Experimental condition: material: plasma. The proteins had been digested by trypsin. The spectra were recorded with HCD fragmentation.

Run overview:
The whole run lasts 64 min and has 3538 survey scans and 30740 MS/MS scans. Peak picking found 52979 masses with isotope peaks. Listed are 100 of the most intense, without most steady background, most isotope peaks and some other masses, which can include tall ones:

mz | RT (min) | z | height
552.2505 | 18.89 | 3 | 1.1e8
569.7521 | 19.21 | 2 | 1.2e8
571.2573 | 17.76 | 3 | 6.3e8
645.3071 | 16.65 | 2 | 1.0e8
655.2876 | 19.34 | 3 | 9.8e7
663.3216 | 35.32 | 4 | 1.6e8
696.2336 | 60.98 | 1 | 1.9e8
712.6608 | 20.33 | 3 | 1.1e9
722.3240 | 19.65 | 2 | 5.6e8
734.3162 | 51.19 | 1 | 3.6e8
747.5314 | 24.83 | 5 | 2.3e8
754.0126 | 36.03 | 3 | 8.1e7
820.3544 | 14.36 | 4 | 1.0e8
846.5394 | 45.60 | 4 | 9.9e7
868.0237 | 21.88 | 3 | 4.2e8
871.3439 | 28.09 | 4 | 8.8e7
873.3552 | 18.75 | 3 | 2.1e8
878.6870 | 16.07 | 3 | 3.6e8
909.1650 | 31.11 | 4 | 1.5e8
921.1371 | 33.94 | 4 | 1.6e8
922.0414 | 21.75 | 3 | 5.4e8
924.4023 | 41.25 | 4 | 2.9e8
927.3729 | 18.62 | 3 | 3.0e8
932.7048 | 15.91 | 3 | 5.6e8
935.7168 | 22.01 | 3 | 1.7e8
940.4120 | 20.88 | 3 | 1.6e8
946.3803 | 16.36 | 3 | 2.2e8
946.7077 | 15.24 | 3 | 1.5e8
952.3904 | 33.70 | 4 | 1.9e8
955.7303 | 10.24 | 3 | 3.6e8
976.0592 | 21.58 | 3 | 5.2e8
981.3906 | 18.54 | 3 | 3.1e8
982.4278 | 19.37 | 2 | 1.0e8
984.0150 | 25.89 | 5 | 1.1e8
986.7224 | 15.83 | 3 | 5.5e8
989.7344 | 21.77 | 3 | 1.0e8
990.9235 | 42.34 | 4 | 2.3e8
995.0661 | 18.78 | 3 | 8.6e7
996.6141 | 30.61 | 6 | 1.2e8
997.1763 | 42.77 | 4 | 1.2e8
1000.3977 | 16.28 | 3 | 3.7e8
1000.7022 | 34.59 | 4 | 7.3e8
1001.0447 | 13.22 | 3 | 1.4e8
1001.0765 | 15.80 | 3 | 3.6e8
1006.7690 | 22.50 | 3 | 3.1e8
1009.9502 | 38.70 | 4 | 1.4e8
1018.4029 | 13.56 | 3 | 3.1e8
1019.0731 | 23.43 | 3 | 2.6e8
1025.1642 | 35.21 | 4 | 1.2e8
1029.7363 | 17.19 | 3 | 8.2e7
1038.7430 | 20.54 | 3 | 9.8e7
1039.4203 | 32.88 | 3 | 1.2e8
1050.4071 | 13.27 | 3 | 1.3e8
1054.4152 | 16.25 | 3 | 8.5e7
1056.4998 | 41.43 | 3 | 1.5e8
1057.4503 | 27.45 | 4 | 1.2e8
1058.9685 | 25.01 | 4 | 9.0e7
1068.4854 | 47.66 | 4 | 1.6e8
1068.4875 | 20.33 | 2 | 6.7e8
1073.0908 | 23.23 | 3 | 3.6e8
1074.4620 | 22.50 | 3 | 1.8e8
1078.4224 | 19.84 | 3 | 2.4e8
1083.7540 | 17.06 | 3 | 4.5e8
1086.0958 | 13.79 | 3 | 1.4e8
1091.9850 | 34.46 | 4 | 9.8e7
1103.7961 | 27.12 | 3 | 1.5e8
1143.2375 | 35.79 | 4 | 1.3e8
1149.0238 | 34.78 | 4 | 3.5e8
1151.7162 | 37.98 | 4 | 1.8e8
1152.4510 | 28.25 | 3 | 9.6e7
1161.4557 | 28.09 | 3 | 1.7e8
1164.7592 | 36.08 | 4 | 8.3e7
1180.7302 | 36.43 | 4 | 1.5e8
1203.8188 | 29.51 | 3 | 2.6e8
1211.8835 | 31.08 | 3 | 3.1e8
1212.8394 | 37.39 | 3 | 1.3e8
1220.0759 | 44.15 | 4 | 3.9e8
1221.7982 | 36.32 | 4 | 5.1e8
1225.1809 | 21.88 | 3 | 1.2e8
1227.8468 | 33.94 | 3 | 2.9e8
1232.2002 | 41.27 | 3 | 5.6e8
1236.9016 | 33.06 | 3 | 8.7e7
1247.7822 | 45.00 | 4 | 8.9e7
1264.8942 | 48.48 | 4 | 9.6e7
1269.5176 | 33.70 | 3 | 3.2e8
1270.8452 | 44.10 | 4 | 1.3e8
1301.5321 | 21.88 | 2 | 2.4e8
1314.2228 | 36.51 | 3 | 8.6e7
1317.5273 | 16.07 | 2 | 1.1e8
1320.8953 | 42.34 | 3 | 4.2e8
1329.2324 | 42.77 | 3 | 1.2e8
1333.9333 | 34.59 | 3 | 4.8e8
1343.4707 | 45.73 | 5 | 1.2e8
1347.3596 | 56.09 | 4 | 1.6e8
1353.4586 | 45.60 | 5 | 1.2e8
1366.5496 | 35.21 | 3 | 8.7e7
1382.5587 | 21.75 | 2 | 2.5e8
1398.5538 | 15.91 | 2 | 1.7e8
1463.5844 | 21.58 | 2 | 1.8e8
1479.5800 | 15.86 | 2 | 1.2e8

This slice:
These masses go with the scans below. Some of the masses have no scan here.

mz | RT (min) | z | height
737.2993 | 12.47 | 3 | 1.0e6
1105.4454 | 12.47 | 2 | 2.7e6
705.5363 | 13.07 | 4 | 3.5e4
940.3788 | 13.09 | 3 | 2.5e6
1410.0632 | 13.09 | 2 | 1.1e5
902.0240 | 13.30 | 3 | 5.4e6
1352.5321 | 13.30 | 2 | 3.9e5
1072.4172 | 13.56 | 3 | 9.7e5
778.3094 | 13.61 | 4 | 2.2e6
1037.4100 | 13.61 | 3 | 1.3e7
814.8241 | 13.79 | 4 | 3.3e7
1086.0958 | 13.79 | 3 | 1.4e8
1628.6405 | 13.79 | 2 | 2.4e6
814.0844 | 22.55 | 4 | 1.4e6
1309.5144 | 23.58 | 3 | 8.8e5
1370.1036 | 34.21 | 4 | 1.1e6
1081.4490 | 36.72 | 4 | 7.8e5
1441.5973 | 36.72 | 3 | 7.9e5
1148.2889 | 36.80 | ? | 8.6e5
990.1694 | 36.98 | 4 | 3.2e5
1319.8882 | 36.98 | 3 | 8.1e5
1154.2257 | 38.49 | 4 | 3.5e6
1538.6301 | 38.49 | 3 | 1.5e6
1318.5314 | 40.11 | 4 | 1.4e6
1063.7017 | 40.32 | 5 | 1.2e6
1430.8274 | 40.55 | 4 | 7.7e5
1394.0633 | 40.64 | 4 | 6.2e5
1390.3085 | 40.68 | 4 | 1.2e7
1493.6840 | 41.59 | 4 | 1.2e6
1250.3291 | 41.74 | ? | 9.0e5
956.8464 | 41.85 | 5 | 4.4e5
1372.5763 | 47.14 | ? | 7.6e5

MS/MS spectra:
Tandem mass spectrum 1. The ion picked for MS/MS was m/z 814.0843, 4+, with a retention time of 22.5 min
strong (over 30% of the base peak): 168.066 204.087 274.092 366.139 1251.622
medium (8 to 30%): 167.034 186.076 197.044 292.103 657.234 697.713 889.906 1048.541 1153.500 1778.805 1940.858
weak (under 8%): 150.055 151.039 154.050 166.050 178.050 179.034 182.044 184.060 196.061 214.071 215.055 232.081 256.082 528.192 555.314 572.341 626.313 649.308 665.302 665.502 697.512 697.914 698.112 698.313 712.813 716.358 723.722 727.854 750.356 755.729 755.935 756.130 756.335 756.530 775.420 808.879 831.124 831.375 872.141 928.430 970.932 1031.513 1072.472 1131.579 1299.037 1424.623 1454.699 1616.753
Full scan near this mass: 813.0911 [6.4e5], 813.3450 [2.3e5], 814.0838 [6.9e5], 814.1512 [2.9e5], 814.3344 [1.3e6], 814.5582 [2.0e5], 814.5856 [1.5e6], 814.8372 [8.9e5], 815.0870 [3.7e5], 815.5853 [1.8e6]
Plausible peptides: unidentified

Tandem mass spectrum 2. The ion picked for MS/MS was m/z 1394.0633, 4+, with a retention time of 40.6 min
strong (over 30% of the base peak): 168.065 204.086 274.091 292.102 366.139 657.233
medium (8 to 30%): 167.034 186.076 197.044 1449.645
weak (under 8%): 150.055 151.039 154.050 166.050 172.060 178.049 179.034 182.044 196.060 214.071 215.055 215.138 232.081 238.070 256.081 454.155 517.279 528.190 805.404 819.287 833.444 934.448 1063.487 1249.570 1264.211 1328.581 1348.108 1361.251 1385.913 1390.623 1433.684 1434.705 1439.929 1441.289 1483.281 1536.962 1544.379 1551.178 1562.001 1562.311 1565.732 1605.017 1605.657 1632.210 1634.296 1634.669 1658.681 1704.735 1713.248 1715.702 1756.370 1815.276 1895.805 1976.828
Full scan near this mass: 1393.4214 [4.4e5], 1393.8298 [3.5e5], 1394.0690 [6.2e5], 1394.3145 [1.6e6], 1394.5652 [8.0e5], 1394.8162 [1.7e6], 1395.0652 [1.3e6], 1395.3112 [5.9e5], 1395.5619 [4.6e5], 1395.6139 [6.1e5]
Plausible peptides:
  ELPGVC[Carbamidomethyl]NETMMALWEEC[Carbamidomethyl]KPC[Carbamidomethyl]LK with an N-glycan of about 2878 Da, composition not settled - high
Fragment ions:
mz,ion
204.086,HexNAc
366.139,HexHexNAc
274.091,NeuAc-H2O
168.065,HexNAc-2H2O
657.233,HexHexNAcNeuAc
292.102,NeuAc
186.076,HexNAc-H2O
1449.645,Y1++
517.279,y4
1713.248,Y4++
528.190,Hex2HexNAc
1249.570,y9
1632.210,Y3++
1433.684,y11
1063.487,y8
1551.178,Y2++
934.448,y7
1348.108,Y0++
805.404,y6
215.138,a2

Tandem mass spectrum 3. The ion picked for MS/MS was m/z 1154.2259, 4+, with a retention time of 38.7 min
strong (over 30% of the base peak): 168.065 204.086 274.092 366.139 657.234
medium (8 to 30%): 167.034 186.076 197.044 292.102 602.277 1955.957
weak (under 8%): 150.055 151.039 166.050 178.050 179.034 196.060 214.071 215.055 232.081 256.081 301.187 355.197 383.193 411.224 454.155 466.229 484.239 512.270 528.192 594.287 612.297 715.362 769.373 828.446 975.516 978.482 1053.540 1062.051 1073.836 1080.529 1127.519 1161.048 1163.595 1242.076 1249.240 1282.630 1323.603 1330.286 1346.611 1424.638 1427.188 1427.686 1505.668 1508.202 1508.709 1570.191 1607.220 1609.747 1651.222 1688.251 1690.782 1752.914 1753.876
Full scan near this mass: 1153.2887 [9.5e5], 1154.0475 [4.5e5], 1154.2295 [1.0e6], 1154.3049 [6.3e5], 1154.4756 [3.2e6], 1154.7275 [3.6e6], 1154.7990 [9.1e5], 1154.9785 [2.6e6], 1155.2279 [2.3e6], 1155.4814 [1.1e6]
Plausible peptides:
  YTGN[Glycan:HexNAc5Hex6NeuAc3]ASALFILPDQDK - high
Fragment ions:
mz,ion
204.086,HexNAc
366.139,HexHexNAc
274.092,NeuAc-H2O
168.065,HexNAc-2H2O
657.234,HexHexNAcNeuAc
292.102,NeuAc
186.076,HexNAc-H2O
1955.957,Y1
602.277,y5
715.362,y6
528.192,Hex2HexNAc
978.482,Y1++
1242.076,Y4++
975.516,y8
1752.914,Y0
828.446,y7
1161.048,Y3++

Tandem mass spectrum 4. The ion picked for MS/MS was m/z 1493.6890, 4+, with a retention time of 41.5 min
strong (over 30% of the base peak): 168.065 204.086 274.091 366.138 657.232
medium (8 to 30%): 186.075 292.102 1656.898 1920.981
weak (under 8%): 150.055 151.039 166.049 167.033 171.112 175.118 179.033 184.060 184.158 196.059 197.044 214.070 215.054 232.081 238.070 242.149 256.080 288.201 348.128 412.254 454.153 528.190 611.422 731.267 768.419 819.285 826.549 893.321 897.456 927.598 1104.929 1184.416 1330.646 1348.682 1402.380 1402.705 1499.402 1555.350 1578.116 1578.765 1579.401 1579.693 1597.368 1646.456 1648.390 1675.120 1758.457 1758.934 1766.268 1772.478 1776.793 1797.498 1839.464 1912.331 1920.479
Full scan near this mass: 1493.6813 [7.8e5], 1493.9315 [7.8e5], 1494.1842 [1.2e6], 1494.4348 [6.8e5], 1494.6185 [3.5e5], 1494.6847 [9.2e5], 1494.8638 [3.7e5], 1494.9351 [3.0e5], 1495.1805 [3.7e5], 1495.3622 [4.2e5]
Plausible peptides:
  AVLQLNEEGVDTAGSTGVTLN[Glycan:HexNAc5Hex6NeuAc3]LTSKPIILR at M+1 - high
Fragment ions:
mz,ion
366.138,HexHexNAc
204.086,HexNAc
274.091,NeuAc-H2O
657.232,HexHexNAcNeuAc
168.065,HexNAc-2H2O
292.102,NeuAc
186.075,HexNAc-H2O
1920.981,Y4++ iso1
1656.898,Y1++
1920.479,Y4++
611.422,y5
528.190,Hex2HexNAc
1839.464,Y3++
1104.929,Y1+++
242.149,LQ internal
175.118,y1
171.112,b2
412.254,b4
927.598,y8
1555.350,Y0++
826.549,y7
768.419,b7
288.201,y2
897.456,b8

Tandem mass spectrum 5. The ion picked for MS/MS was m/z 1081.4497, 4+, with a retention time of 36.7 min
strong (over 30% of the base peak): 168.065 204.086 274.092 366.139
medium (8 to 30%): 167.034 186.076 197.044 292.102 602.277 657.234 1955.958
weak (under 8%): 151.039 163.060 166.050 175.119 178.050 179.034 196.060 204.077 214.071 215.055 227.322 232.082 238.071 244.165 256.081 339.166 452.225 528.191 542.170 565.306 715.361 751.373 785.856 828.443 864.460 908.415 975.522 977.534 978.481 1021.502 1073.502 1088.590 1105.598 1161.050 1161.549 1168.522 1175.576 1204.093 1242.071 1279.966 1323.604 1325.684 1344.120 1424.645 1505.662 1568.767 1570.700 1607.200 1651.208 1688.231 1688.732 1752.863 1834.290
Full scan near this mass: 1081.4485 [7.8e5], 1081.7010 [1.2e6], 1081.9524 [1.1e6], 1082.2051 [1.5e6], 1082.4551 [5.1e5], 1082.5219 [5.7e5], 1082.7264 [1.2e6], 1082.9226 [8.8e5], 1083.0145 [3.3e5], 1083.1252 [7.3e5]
Plausible peptides:
  YTGN[Glycan:HexNAc5Hex6NeuAc2]ASALFILPDQDK - high
Fragment ions:
mz,ion
204.086,HexNAc
366.139,HexHexNAc
168.065,HexNAc-2H2O
274.092,NeuAc-H2O
657.234,HexHexNAcNeuAc
186.076,HexNAc-H2O
292.102,NeuAc
1955.958,Y1
602.277,y5
528.191,Hex2HexNAc
715.361,y6
978.481,Y1++
1242.071,Y4++
1161.549,Y3++ iso1
975.522,y8
1752.863,Y0
828.443,y7
1161.050,Y3++
1021.502,b10-NH3
1088.590,y9
908.415,b9-NH3

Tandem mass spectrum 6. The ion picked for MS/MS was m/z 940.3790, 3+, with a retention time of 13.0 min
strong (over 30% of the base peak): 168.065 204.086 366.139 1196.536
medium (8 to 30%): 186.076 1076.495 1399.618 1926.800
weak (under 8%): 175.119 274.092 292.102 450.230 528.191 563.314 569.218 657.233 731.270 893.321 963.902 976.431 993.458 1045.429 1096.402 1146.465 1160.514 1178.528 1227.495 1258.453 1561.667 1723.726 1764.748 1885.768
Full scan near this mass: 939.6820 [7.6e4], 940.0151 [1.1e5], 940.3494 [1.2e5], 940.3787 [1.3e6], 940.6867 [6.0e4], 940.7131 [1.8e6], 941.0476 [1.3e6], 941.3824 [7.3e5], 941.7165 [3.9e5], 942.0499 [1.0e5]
Plausible peptides:
  NNSDISSTR plus an N-glycan near 1826 Da; its composition is open - high
Fragment ions:
mz,ion
366.139,HexHexNAc
204.086,HexNAc
168.065,HexNAc-2H2O
1196.536,Y1
186.076,HexNAc-H2O
1399.618,Y2
563.314,y5
993.458,Y0
528.191,Hex2HexNAc
1561.667,Y3
1723.726,Y4
175.119,y1
1885.768,Y5
450.230,y4

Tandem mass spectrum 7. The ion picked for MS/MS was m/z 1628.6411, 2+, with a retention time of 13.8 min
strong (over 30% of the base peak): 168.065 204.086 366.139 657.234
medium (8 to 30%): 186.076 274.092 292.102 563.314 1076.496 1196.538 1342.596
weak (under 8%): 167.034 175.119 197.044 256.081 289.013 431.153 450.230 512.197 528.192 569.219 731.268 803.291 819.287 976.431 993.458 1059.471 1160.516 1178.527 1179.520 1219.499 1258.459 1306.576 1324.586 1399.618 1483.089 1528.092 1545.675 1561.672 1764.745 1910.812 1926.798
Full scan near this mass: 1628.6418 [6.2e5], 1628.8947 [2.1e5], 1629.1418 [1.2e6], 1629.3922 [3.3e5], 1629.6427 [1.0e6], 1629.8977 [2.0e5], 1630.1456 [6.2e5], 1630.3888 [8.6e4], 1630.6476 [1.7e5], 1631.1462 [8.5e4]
Plausible peptides:
  N[Glycan:HexNAc5Hex5Fuc1NeuAc1]NSDISSTR - high
Fragment ions:
mz,ion
366.139,HexHexNAc
204.086,HexNAc
168.065,HexNAc-2H2O
657.234,HexHexNAcNeuAc
1342.596,Y1+Fuc
186.076,HexNAc-H2O
274.092,NeuAc-H2O
1196.538,Y1
292.102,NeuAc
563.314,y5
1545.675,Y2+Fuc
1399.618,Y2
528.192,Hex2HexNAc
993.458,Y0
512.197,HexHexNAcFuc
175.119,y1
450.230,y4
1561.672,Y3
431.153,b4

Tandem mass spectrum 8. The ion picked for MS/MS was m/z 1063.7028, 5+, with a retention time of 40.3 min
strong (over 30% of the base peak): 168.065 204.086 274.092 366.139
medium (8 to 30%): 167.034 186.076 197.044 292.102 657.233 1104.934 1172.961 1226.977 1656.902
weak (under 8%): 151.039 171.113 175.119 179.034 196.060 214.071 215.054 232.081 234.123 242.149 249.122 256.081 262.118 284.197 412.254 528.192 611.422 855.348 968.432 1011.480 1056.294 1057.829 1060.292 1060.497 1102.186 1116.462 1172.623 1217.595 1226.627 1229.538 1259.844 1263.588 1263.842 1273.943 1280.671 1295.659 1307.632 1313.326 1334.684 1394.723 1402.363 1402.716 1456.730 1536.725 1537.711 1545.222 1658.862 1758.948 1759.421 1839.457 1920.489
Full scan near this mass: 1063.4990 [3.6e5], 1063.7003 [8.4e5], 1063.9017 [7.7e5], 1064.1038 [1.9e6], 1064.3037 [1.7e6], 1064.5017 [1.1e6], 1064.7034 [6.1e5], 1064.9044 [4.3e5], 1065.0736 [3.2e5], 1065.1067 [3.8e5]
Plausible peptides: unidentified

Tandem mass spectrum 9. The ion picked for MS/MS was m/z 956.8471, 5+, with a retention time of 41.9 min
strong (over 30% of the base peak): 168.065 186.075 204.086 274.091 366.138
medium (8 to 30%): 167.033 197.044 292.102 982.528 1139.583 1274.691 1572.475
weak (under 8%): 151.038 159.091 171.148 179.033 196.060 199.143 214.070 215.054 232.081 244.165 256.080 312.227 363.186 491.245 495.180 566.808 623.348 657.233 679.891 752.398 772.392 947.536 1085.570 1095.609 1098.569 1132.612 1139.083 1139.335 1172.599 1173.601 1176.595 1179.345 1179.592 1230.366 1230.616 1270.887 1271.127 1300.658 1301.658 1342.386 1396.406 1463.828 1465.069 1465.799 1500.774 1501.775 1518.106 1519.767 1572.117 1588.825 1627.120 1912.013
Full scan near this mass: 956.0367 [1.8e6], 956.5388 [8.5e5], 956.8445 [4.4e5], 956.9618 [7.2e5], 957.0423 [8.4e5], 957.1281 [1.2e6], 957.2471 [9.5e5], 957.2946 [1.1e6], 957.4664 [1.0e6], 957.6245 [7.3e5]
Plausible peptides: unidentified

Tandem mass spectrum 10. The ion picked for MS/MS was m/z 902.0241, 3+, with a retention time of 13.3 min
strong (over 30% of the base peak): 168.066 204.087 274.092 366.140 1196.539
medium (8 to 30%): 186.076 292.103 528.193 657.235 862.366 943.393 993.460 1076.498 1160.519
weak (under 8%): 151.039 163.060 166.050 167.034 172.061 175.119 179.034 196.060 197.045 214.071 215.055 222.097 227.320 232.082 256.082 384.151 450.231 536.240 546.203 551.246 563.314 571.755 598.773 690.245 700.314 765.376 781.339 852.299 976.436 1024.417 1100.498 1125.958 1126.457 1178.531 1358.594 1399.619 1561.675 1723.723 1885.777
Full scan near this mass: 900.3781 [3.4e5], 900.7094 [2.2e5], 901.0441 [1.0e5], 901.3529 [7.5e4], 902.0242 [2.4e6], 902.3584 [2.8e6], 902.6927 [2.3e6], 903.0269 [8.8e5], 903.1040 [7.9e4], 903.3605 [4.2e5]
Plausible peptides:
  N[Glycan:HexNAc3Hex5NeuAc1]NSDISSTR - high
Fragment ions:
mz,ion
204.087,HexNAc
1196.539,Y1
366.140,HexHexNAc
168.066,HexNAc-2H2O
274.092,NeuAc-H2O
186.076,HexNAc-H2O
657.235,HexHexNAcNeuAc
292.103,NeuAc
993.460,Y0
528.193,Hex2HexNAc
943.393,Y5++
862.366,Y4++
1885.777,Y5
1399.619,Y2
563.314,y5
1723.723,Y4
781.339,Y3++
700.314,Y2++
1561.675,Y3
450.231,y4
598.773,Y1++
175.119,y1
765.376,y7

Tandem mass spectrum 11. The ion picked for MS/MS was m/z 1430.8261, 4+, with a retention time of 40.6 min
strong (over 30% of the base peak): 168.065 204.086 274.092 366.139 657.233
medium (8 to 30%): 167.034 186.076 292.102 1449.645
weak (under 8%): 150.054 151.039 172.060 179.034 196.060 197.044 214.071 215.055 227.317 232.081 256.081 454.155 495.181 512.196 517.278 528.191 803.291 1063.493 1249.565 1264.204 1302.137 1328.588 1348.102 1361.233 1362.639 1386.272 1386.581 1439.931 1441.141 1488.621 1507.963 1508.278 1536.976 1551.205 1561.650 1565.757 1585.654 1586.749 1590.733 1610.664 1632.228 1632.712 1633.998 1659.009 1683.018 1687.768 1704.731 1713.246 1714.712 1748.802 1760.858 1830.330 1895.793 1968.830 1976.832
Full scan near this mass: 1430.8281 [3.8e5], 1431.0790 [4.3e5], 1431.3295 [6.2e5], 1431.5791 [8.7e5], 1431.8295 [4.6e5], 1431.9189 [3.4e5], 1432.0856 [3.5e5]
Plausible peptides: none found

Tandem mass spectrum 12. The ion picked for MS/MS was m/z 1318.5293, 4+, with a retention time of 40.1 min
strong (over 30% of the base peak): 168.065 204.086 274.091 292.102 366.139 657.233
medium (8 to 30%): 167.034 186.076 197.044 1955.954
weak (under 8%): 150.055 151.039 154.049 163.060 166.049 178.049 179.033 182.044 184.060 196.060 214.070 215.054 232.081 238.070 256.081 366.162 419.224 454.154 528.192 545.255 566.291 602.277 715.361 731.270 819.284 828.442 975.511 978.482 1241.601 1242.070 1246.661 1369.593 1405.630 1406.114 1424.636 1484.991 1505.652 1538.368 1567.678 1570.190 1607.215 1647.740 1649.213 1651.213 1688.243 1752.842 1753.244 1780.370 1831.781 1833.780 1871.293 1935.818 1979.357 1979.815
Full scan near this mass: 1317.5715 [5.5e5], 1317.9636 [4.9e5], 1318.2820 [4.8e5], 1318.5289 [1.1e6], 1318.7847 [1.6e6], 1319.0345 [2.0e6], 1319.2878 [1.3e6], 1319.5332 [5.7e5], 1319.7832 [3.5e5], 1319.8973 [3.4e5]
Plausible peptides:
  YTGN[Glycan:HexNAc6Hex7NeuAc4]ASALFILPDQDK at M+1 - high
Fragment ions:
mz,ion
204.086,HexNAc
274.091,NeuAc-H2O
366.139,HexHexNAc
657.233,HexHexNAcNeuAc
168.065,HexNAc-2H2O
292.102,NeuAc
186.076,HexNAc-H2O
1955.954,Y1
602.277,y5
528.192,Hex2HexNAc
715.361,y6
975.511,y8
978.482,Y1++
828.442,y7
1242.070,Y4++
1246.661,y11

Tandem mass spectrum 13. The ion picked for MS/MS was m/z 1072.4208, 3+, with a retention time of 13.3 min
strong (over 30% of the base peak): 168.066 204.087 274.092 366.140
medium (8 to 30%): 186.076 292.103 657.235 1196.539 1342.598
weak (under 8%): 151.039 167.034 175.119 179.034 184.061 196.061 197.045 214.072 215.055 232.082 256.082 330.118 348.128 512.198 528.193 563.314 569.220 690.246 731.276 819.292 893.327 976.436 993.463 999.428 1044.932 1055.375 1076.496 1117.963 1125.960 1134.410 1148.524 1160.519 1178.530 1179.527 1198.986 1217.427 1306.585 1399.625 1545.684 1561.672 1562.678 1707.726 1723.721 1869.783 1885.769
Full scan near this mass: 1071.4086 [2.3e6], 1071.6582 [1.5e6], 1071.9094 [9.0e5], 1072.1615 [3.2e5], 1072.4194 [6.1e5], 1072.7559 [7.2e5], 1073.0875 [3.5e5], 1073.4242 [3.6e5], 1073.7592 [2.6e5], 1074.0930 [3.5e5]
Plausible peptides:
  N[Glycan:HexNAc4Hex6Fuc1NeuAc1]NSDISSTR - high
Fragment ions:
mz,ion
204.087,HexNAc
366.140,HexHexNAc
168.066,HexNAc-2H2O
274.092,NeuAc-H2O
186.076,HexNAc-H2O
657.235,HexHexNAcNeuAc
1196.539,Y1
292.103,NeuAc
1342.598,Y1+Fuc
528.193,Hex2HexNAc
563.314,y5
1723.721,Y4
1399.625,Y2
512.198,HexHexNAcFuc
1885.769,Y5
993.463,Y0
1562.678,Y3 iso1
1545.684,Y2+Fuc
1561.672,Y3
175.119,y1

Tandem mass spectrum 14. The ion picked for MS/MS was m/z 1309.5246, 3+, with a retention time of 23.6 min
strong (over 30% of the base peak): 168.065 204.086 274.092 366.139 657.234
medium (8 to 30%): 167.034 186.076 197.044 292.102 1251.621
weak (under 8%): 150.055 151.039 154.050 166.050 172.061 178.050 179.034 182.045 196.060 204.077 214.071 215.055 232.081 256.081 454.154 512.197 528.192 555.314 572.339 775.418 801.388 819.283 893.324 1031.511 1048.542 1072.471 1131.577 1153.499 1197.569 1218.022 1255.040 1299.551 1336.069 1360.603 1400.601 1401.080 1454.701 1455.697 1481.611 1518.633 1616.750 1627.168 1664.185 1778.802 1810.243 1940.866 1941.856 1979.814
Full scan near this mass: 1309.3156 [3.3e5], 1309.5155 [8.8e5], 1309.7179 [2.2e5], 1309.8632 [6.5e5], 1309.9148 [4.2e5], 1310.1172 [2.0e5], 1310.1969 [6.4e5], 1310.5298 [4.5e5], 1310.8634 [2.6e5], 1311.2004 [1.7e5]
Plausible peptides:
  AFGSNPN[Glycan:HexNAc5Hex7Fuc1NeuAc2]LTK - high
Fragment ions:
mz,ion
204.086,HexNAc
366.139,HexHexNAc
274.092,NeuAc-H2O
168.065,HexNAc-2H2O
657.234,HexHexNAcNeuAc
292.102,NeuAc
186.076,HexNAc-H2O
1251.621,Y1
1778.802,Y4
1048.542,Y0
528.192,Hex2HexNAc
1616.750,Y3
1455.697,Y2 iso1
1454.701,Y2
572.339,y5
1941.856,Y5 iso1
1940.866,Y5
555.314,y5-NH3
512.197,HexHexNAcFuc
801.388,b8

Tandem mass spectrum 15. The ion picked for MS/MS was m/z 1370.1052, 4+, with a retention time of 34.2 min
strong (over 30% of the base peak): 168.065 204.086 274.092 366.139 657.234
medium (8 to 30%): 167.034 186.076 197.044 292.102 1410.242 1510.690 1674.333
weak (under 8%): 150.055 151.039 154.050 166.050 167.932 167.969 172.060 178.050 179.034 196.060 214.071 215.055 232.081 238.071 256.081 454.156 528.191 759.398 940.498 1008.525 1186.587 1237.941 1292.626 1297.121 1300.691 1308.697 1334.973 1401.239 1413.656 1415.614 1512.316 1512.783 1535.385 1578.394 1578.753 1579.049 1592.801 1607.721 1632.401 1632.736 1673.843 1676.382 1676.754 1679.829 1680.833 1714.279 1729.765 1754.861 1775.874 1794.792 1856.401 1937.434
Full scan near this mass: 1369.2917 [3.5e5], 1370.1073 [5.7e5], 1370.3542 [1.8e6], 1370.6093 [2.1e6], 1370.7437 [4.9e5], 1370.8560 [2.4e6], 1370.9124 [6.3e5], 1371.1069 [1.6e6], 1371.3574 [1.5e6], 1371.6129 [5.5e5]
Plausible peptides: unknown

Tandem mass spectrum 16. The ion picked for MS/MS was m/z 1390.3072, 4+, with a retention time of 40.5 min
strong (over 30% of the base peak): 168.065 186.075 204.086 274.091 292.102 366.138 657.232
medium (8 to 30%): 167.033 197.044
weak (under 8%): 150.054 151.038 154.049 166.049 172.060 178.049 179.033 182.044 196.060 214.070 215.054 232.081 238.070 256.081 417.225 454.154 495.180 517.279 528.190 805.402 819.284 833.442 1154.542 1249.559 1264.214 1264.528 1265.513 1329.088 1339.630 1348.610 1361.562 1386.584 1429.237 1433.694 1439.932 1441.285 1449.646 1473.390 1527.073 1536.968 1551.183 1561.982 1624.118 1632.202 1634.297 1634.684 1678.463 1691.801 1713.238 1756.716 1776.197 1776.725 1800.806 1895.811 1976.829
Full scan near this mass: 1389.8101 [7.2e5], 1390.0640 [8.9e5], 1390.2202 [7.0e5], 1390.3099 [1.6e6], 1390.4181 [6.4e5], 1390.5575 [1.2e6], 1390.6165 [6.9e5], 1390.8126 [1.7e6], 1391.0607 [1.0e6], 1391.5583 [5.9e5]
Plausible peptides: none found

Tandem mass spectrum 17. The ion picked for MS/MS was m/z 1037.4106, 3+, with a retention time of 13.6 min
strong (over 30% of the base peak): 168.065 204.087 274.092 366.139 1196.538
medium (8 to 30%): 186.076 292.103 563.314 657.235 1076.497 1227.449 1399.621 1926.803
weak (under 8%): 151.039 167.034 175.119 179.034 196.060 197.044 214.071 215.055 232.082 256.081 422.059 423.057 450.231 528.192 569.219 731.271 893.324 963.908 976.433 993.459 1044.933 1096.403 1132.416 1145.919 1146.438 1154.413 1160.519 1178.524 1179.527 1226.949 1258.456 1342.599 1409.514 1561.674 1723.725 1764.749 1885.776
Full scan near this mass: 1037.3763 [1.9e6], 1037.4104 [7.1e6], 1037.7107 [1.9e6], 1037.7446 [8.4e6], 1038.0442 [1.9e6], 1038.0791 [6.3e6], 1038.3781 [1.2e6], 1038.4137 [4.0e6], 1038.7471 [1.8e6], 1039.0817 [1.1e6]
Plausible peptides:
  NNSDISSTR plus an N-glycan near 2117 Da; its composition is open - high
Fragment ions:
mz,ion
366.139,HexHexNAc
204.087,HexNAc
168.065,HexNAc-2H2O
1196.538,Y1
274.092,NeuAc-H2O
186.076,HexNAc-H2O
657.235,HexHexNAcNeuAc
292.103,NeuAc
1399.621,Y2
563.314,y5
528.192,Hex2HexNAc
993.459,Y0
1723.725,Y4
1561.674,Y3
175.119,y1
1885.776,Y5
450.231,y4

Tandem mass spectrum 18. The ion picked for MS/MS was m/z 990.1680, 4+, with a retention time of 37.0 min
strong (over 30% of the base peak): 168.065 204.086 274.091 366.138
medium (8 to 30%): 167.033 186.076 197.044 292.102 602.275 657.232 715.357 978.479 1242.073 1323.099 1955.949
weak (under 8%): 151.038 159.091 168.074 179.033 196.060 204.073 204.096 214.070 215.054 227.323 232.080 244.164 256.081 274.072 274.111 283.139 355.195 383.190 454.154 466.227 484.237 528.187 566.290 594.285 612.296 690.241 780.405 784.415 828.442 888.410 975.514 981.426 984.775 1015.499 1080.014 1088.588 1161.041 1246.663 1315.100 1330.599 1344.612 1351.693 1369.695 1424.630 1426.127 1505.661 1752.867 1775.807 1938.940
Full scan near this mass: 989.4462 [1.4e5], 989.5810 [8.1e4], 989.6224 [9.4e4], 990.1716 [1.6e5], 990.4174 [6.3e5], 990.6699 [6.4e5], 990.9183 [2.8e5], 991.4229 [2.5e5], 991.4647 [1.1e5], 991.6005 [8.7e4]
Plausible peptides:
  YTGN[Glycan:HexNAc4Hex5NeuAc2]ASALFILPDQDK - high
Fragment ions:
mz,ion
204.086,HexNAc
366.138,HexHexNAc
274.091,NeuAc-H2O
168.065,HexNAc-2H2O
186.076,HexNAc-H2O
657.232,HexHexNAcNeuAc
292.102,NeuAc
1955.949,Y1
602.275,y5
1242.073,Y4++
1323.099,Y5++
715.357,y6
978.479,Y1++
528.187,Hex2HexNAc
1080.014,Y2++
975.514,y8
1752.867,Y0
828.442,y7
1246.663,y11
1161.041,Y3++
1088.588,y9

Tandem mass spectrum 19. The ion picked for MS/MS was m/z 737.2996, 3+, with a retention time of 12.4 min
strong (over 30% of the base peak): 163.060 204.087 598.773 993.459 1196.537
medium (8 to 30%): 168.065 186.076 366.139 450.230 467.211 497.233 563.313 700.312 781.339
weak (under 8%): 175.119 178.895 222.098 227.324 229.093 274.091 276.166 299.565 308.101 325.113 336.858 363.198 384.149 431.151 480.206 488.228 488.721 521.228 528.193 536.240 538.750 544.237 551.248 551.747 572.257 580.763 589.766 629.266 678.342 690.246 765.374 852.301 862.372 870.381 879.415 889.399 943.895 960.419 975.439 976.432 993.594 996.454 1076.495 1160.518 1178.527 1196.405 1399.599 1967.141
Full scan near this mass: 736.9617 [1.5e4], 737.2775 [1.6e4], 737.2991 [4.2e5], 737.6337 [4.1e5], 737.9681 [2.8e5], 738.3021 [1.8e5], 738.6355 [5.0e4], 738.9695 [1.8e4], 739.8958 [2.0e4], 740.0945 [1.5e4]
Plausible peptides:
  N[Glycan:HexNAc2Hex5]NSDISSTR - high
Fragment ions:
mz,ion
204.087,HexNAc
598.773,Y1++
1196.537,Y1
993.459,Y0
168.065,HexNAc-2H2O
366.139,HexHexNAc
186.076,HexNAc-H2O
700.312,Y2++
497.233,Y0++
450.230,y4
563.313,y5
467.211,Y2+++
781.339,Y3++
528.193,Hex2HexNAc
765.374,y7
862.372,Y4++
678.342,y6
229.093,b2
363.198,y3
521.228,Y3+++
879.415,y8
175.119,y1
629.266,Y5+++
431.151,b4
544.237,b5
276.166,y2

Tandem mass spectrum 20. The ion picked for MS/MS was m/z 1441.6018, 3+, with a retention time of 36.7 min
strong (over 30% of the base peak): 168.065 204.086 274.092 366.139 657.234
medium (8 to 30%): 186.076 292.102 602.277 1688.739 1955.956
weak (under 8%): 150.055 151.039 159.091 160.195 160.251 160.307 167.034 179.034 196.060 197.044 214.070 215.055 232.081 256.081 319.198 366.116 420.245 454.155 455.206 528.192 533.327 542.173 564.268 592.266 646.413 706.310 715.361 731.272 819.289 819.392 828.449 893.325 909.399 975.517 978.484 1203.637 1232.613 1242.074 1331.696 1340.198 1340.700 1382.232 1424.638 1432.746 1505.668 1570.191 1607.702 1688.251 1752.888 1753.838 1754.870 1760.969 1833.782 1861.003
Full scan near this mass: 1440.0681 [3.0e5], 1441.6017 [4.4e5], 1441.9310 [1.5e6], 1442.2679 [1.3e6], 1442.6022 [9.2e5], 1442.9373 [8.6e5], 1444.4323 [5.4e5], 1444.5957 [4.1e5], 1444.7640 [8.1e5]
Plausible peptides:
  YTGN[Glycan:HexNAc5Hex6NeuAc2]ASALFILPDQDK - high
Fragment ions:
mz,ion
204.086,HexNAc
366.139,HexHexNAc
168.065,HexNAc-2H2O
274.092,NeuAc-H2O
657.234,HexHexNAcNeuAc
186.076,HexNAc-H2O
292.102,NeuAc
1955.956,Y1
602.277,y5
715.361,y6
528.192,Hex2HexNAc
978.484,Y1++
975.517,y8
1752.888,Y0
1242.074,Y4++
828.449,y7

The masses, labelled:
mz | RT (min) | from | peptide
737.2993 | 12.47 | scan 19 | N[Glycan:HexNAc2Hex5]NSDISSTR
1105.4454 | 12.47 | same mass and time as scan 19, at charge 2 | N[Glycan:HexNAc2Hex5]NSDISSTR
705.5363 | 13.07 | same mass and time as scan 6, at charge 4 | NNSDISSTR with an N-glycan of about 1826 Da, composition not settled
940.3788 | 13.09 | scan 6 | NNSDISSTR plus an N-glycan near 1826 Da; its composition is open
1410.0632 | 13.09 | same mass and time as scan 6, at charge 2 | NNSDISSTR carrying about 1826 Da of N-glycan of unsettled composition
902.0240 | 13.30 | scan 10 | N[Glycan:HexNAc3Hex5NeuAc1]NSDISSTR
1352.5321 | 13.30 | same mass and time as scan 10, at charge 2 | N[Glycan:HexNAc3Hex5NeuAc1]NSDISSTR
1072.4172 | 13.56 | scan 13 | N[Glycan:HexNAc4Hex6Fuc1NeuAc1]NSDISSTR
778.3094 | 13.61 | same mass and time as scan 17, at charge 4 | NNSDISSTR carrying about 2117 Da of N-glycan of unsettled composition
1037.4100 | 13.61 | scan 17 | NNSDISSTR carrying about 2117 Da of N-glycan of unsettled composition
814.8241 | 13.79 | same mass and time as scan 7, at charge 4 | N[Glycan:HexNAc5Hex5Fuc1NeuAc1]NSDISSTR
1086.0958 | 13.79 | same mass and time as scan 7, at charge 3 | N[Glycan:HexNAc5Hex5Fuc1NeuAc1]NSDISSTR
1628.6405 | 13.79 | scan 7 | N[Glycan:HexNAc5Hex5Fuc1NeuAc1]NSDISSTR
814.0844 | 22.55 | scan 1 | not assigned
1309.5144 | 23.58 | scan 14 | AFGSNPN[Glycan:HexNAc5Hex7Fuc1NeuAc2]LTK
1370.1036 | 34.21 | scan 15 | not assigned
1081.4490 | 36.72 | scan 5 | YTGN[Glycan:HexNAc5Hex6NeuAc2]ASALFILPDQDK
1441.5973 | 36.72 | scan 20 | YTGN[Glycan:HexNAc5Hex6NeuAc2]ASALFILPDQDK
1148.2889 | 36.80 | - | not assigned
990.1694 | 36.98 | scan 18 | YTGN[Glycan:HexNAc4Hex5NeuAc2]ASALFILPDQDK
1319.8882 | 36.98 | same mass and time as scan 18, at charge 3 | YTGN[Glycan:HexNAc4Hex5NeuAc2]ASALFILPDQDK
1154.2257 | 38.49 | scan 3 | YTGN[Glycan:HexNAc5Hex6NeuAc3]ASALFILPDQDK
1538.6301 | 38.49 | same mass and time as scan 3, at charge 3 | YTGN[Glycan:HexNAc5Hex6NeuAc3]ASALFILPDQDK
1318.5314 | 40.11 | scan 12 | YTGN[Glycan:HexNAc6Hex7NeuAc4]ASALFILPDQDK at M+1
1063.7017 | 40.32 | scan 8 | not assigned
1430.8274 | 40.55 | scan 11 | not assigned
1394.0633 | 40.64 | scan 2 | ELPGVC[Carbamidomethyl]NETMMALWEEC[Carbamidomethyl]KPC[Carbamidomethyl]LK carrying about 2878 Da of N-glycan of unsettled composition
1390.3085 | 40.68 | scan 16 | not assigned
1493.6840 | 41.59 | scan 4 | AVLQLNEEGVDTAGSTGVTLN[Glycan:HexNAc5Hex6NeuAc3]LTSKPIILR at M+1
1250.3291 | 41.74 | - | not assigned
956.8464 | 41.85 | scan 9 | not assigned
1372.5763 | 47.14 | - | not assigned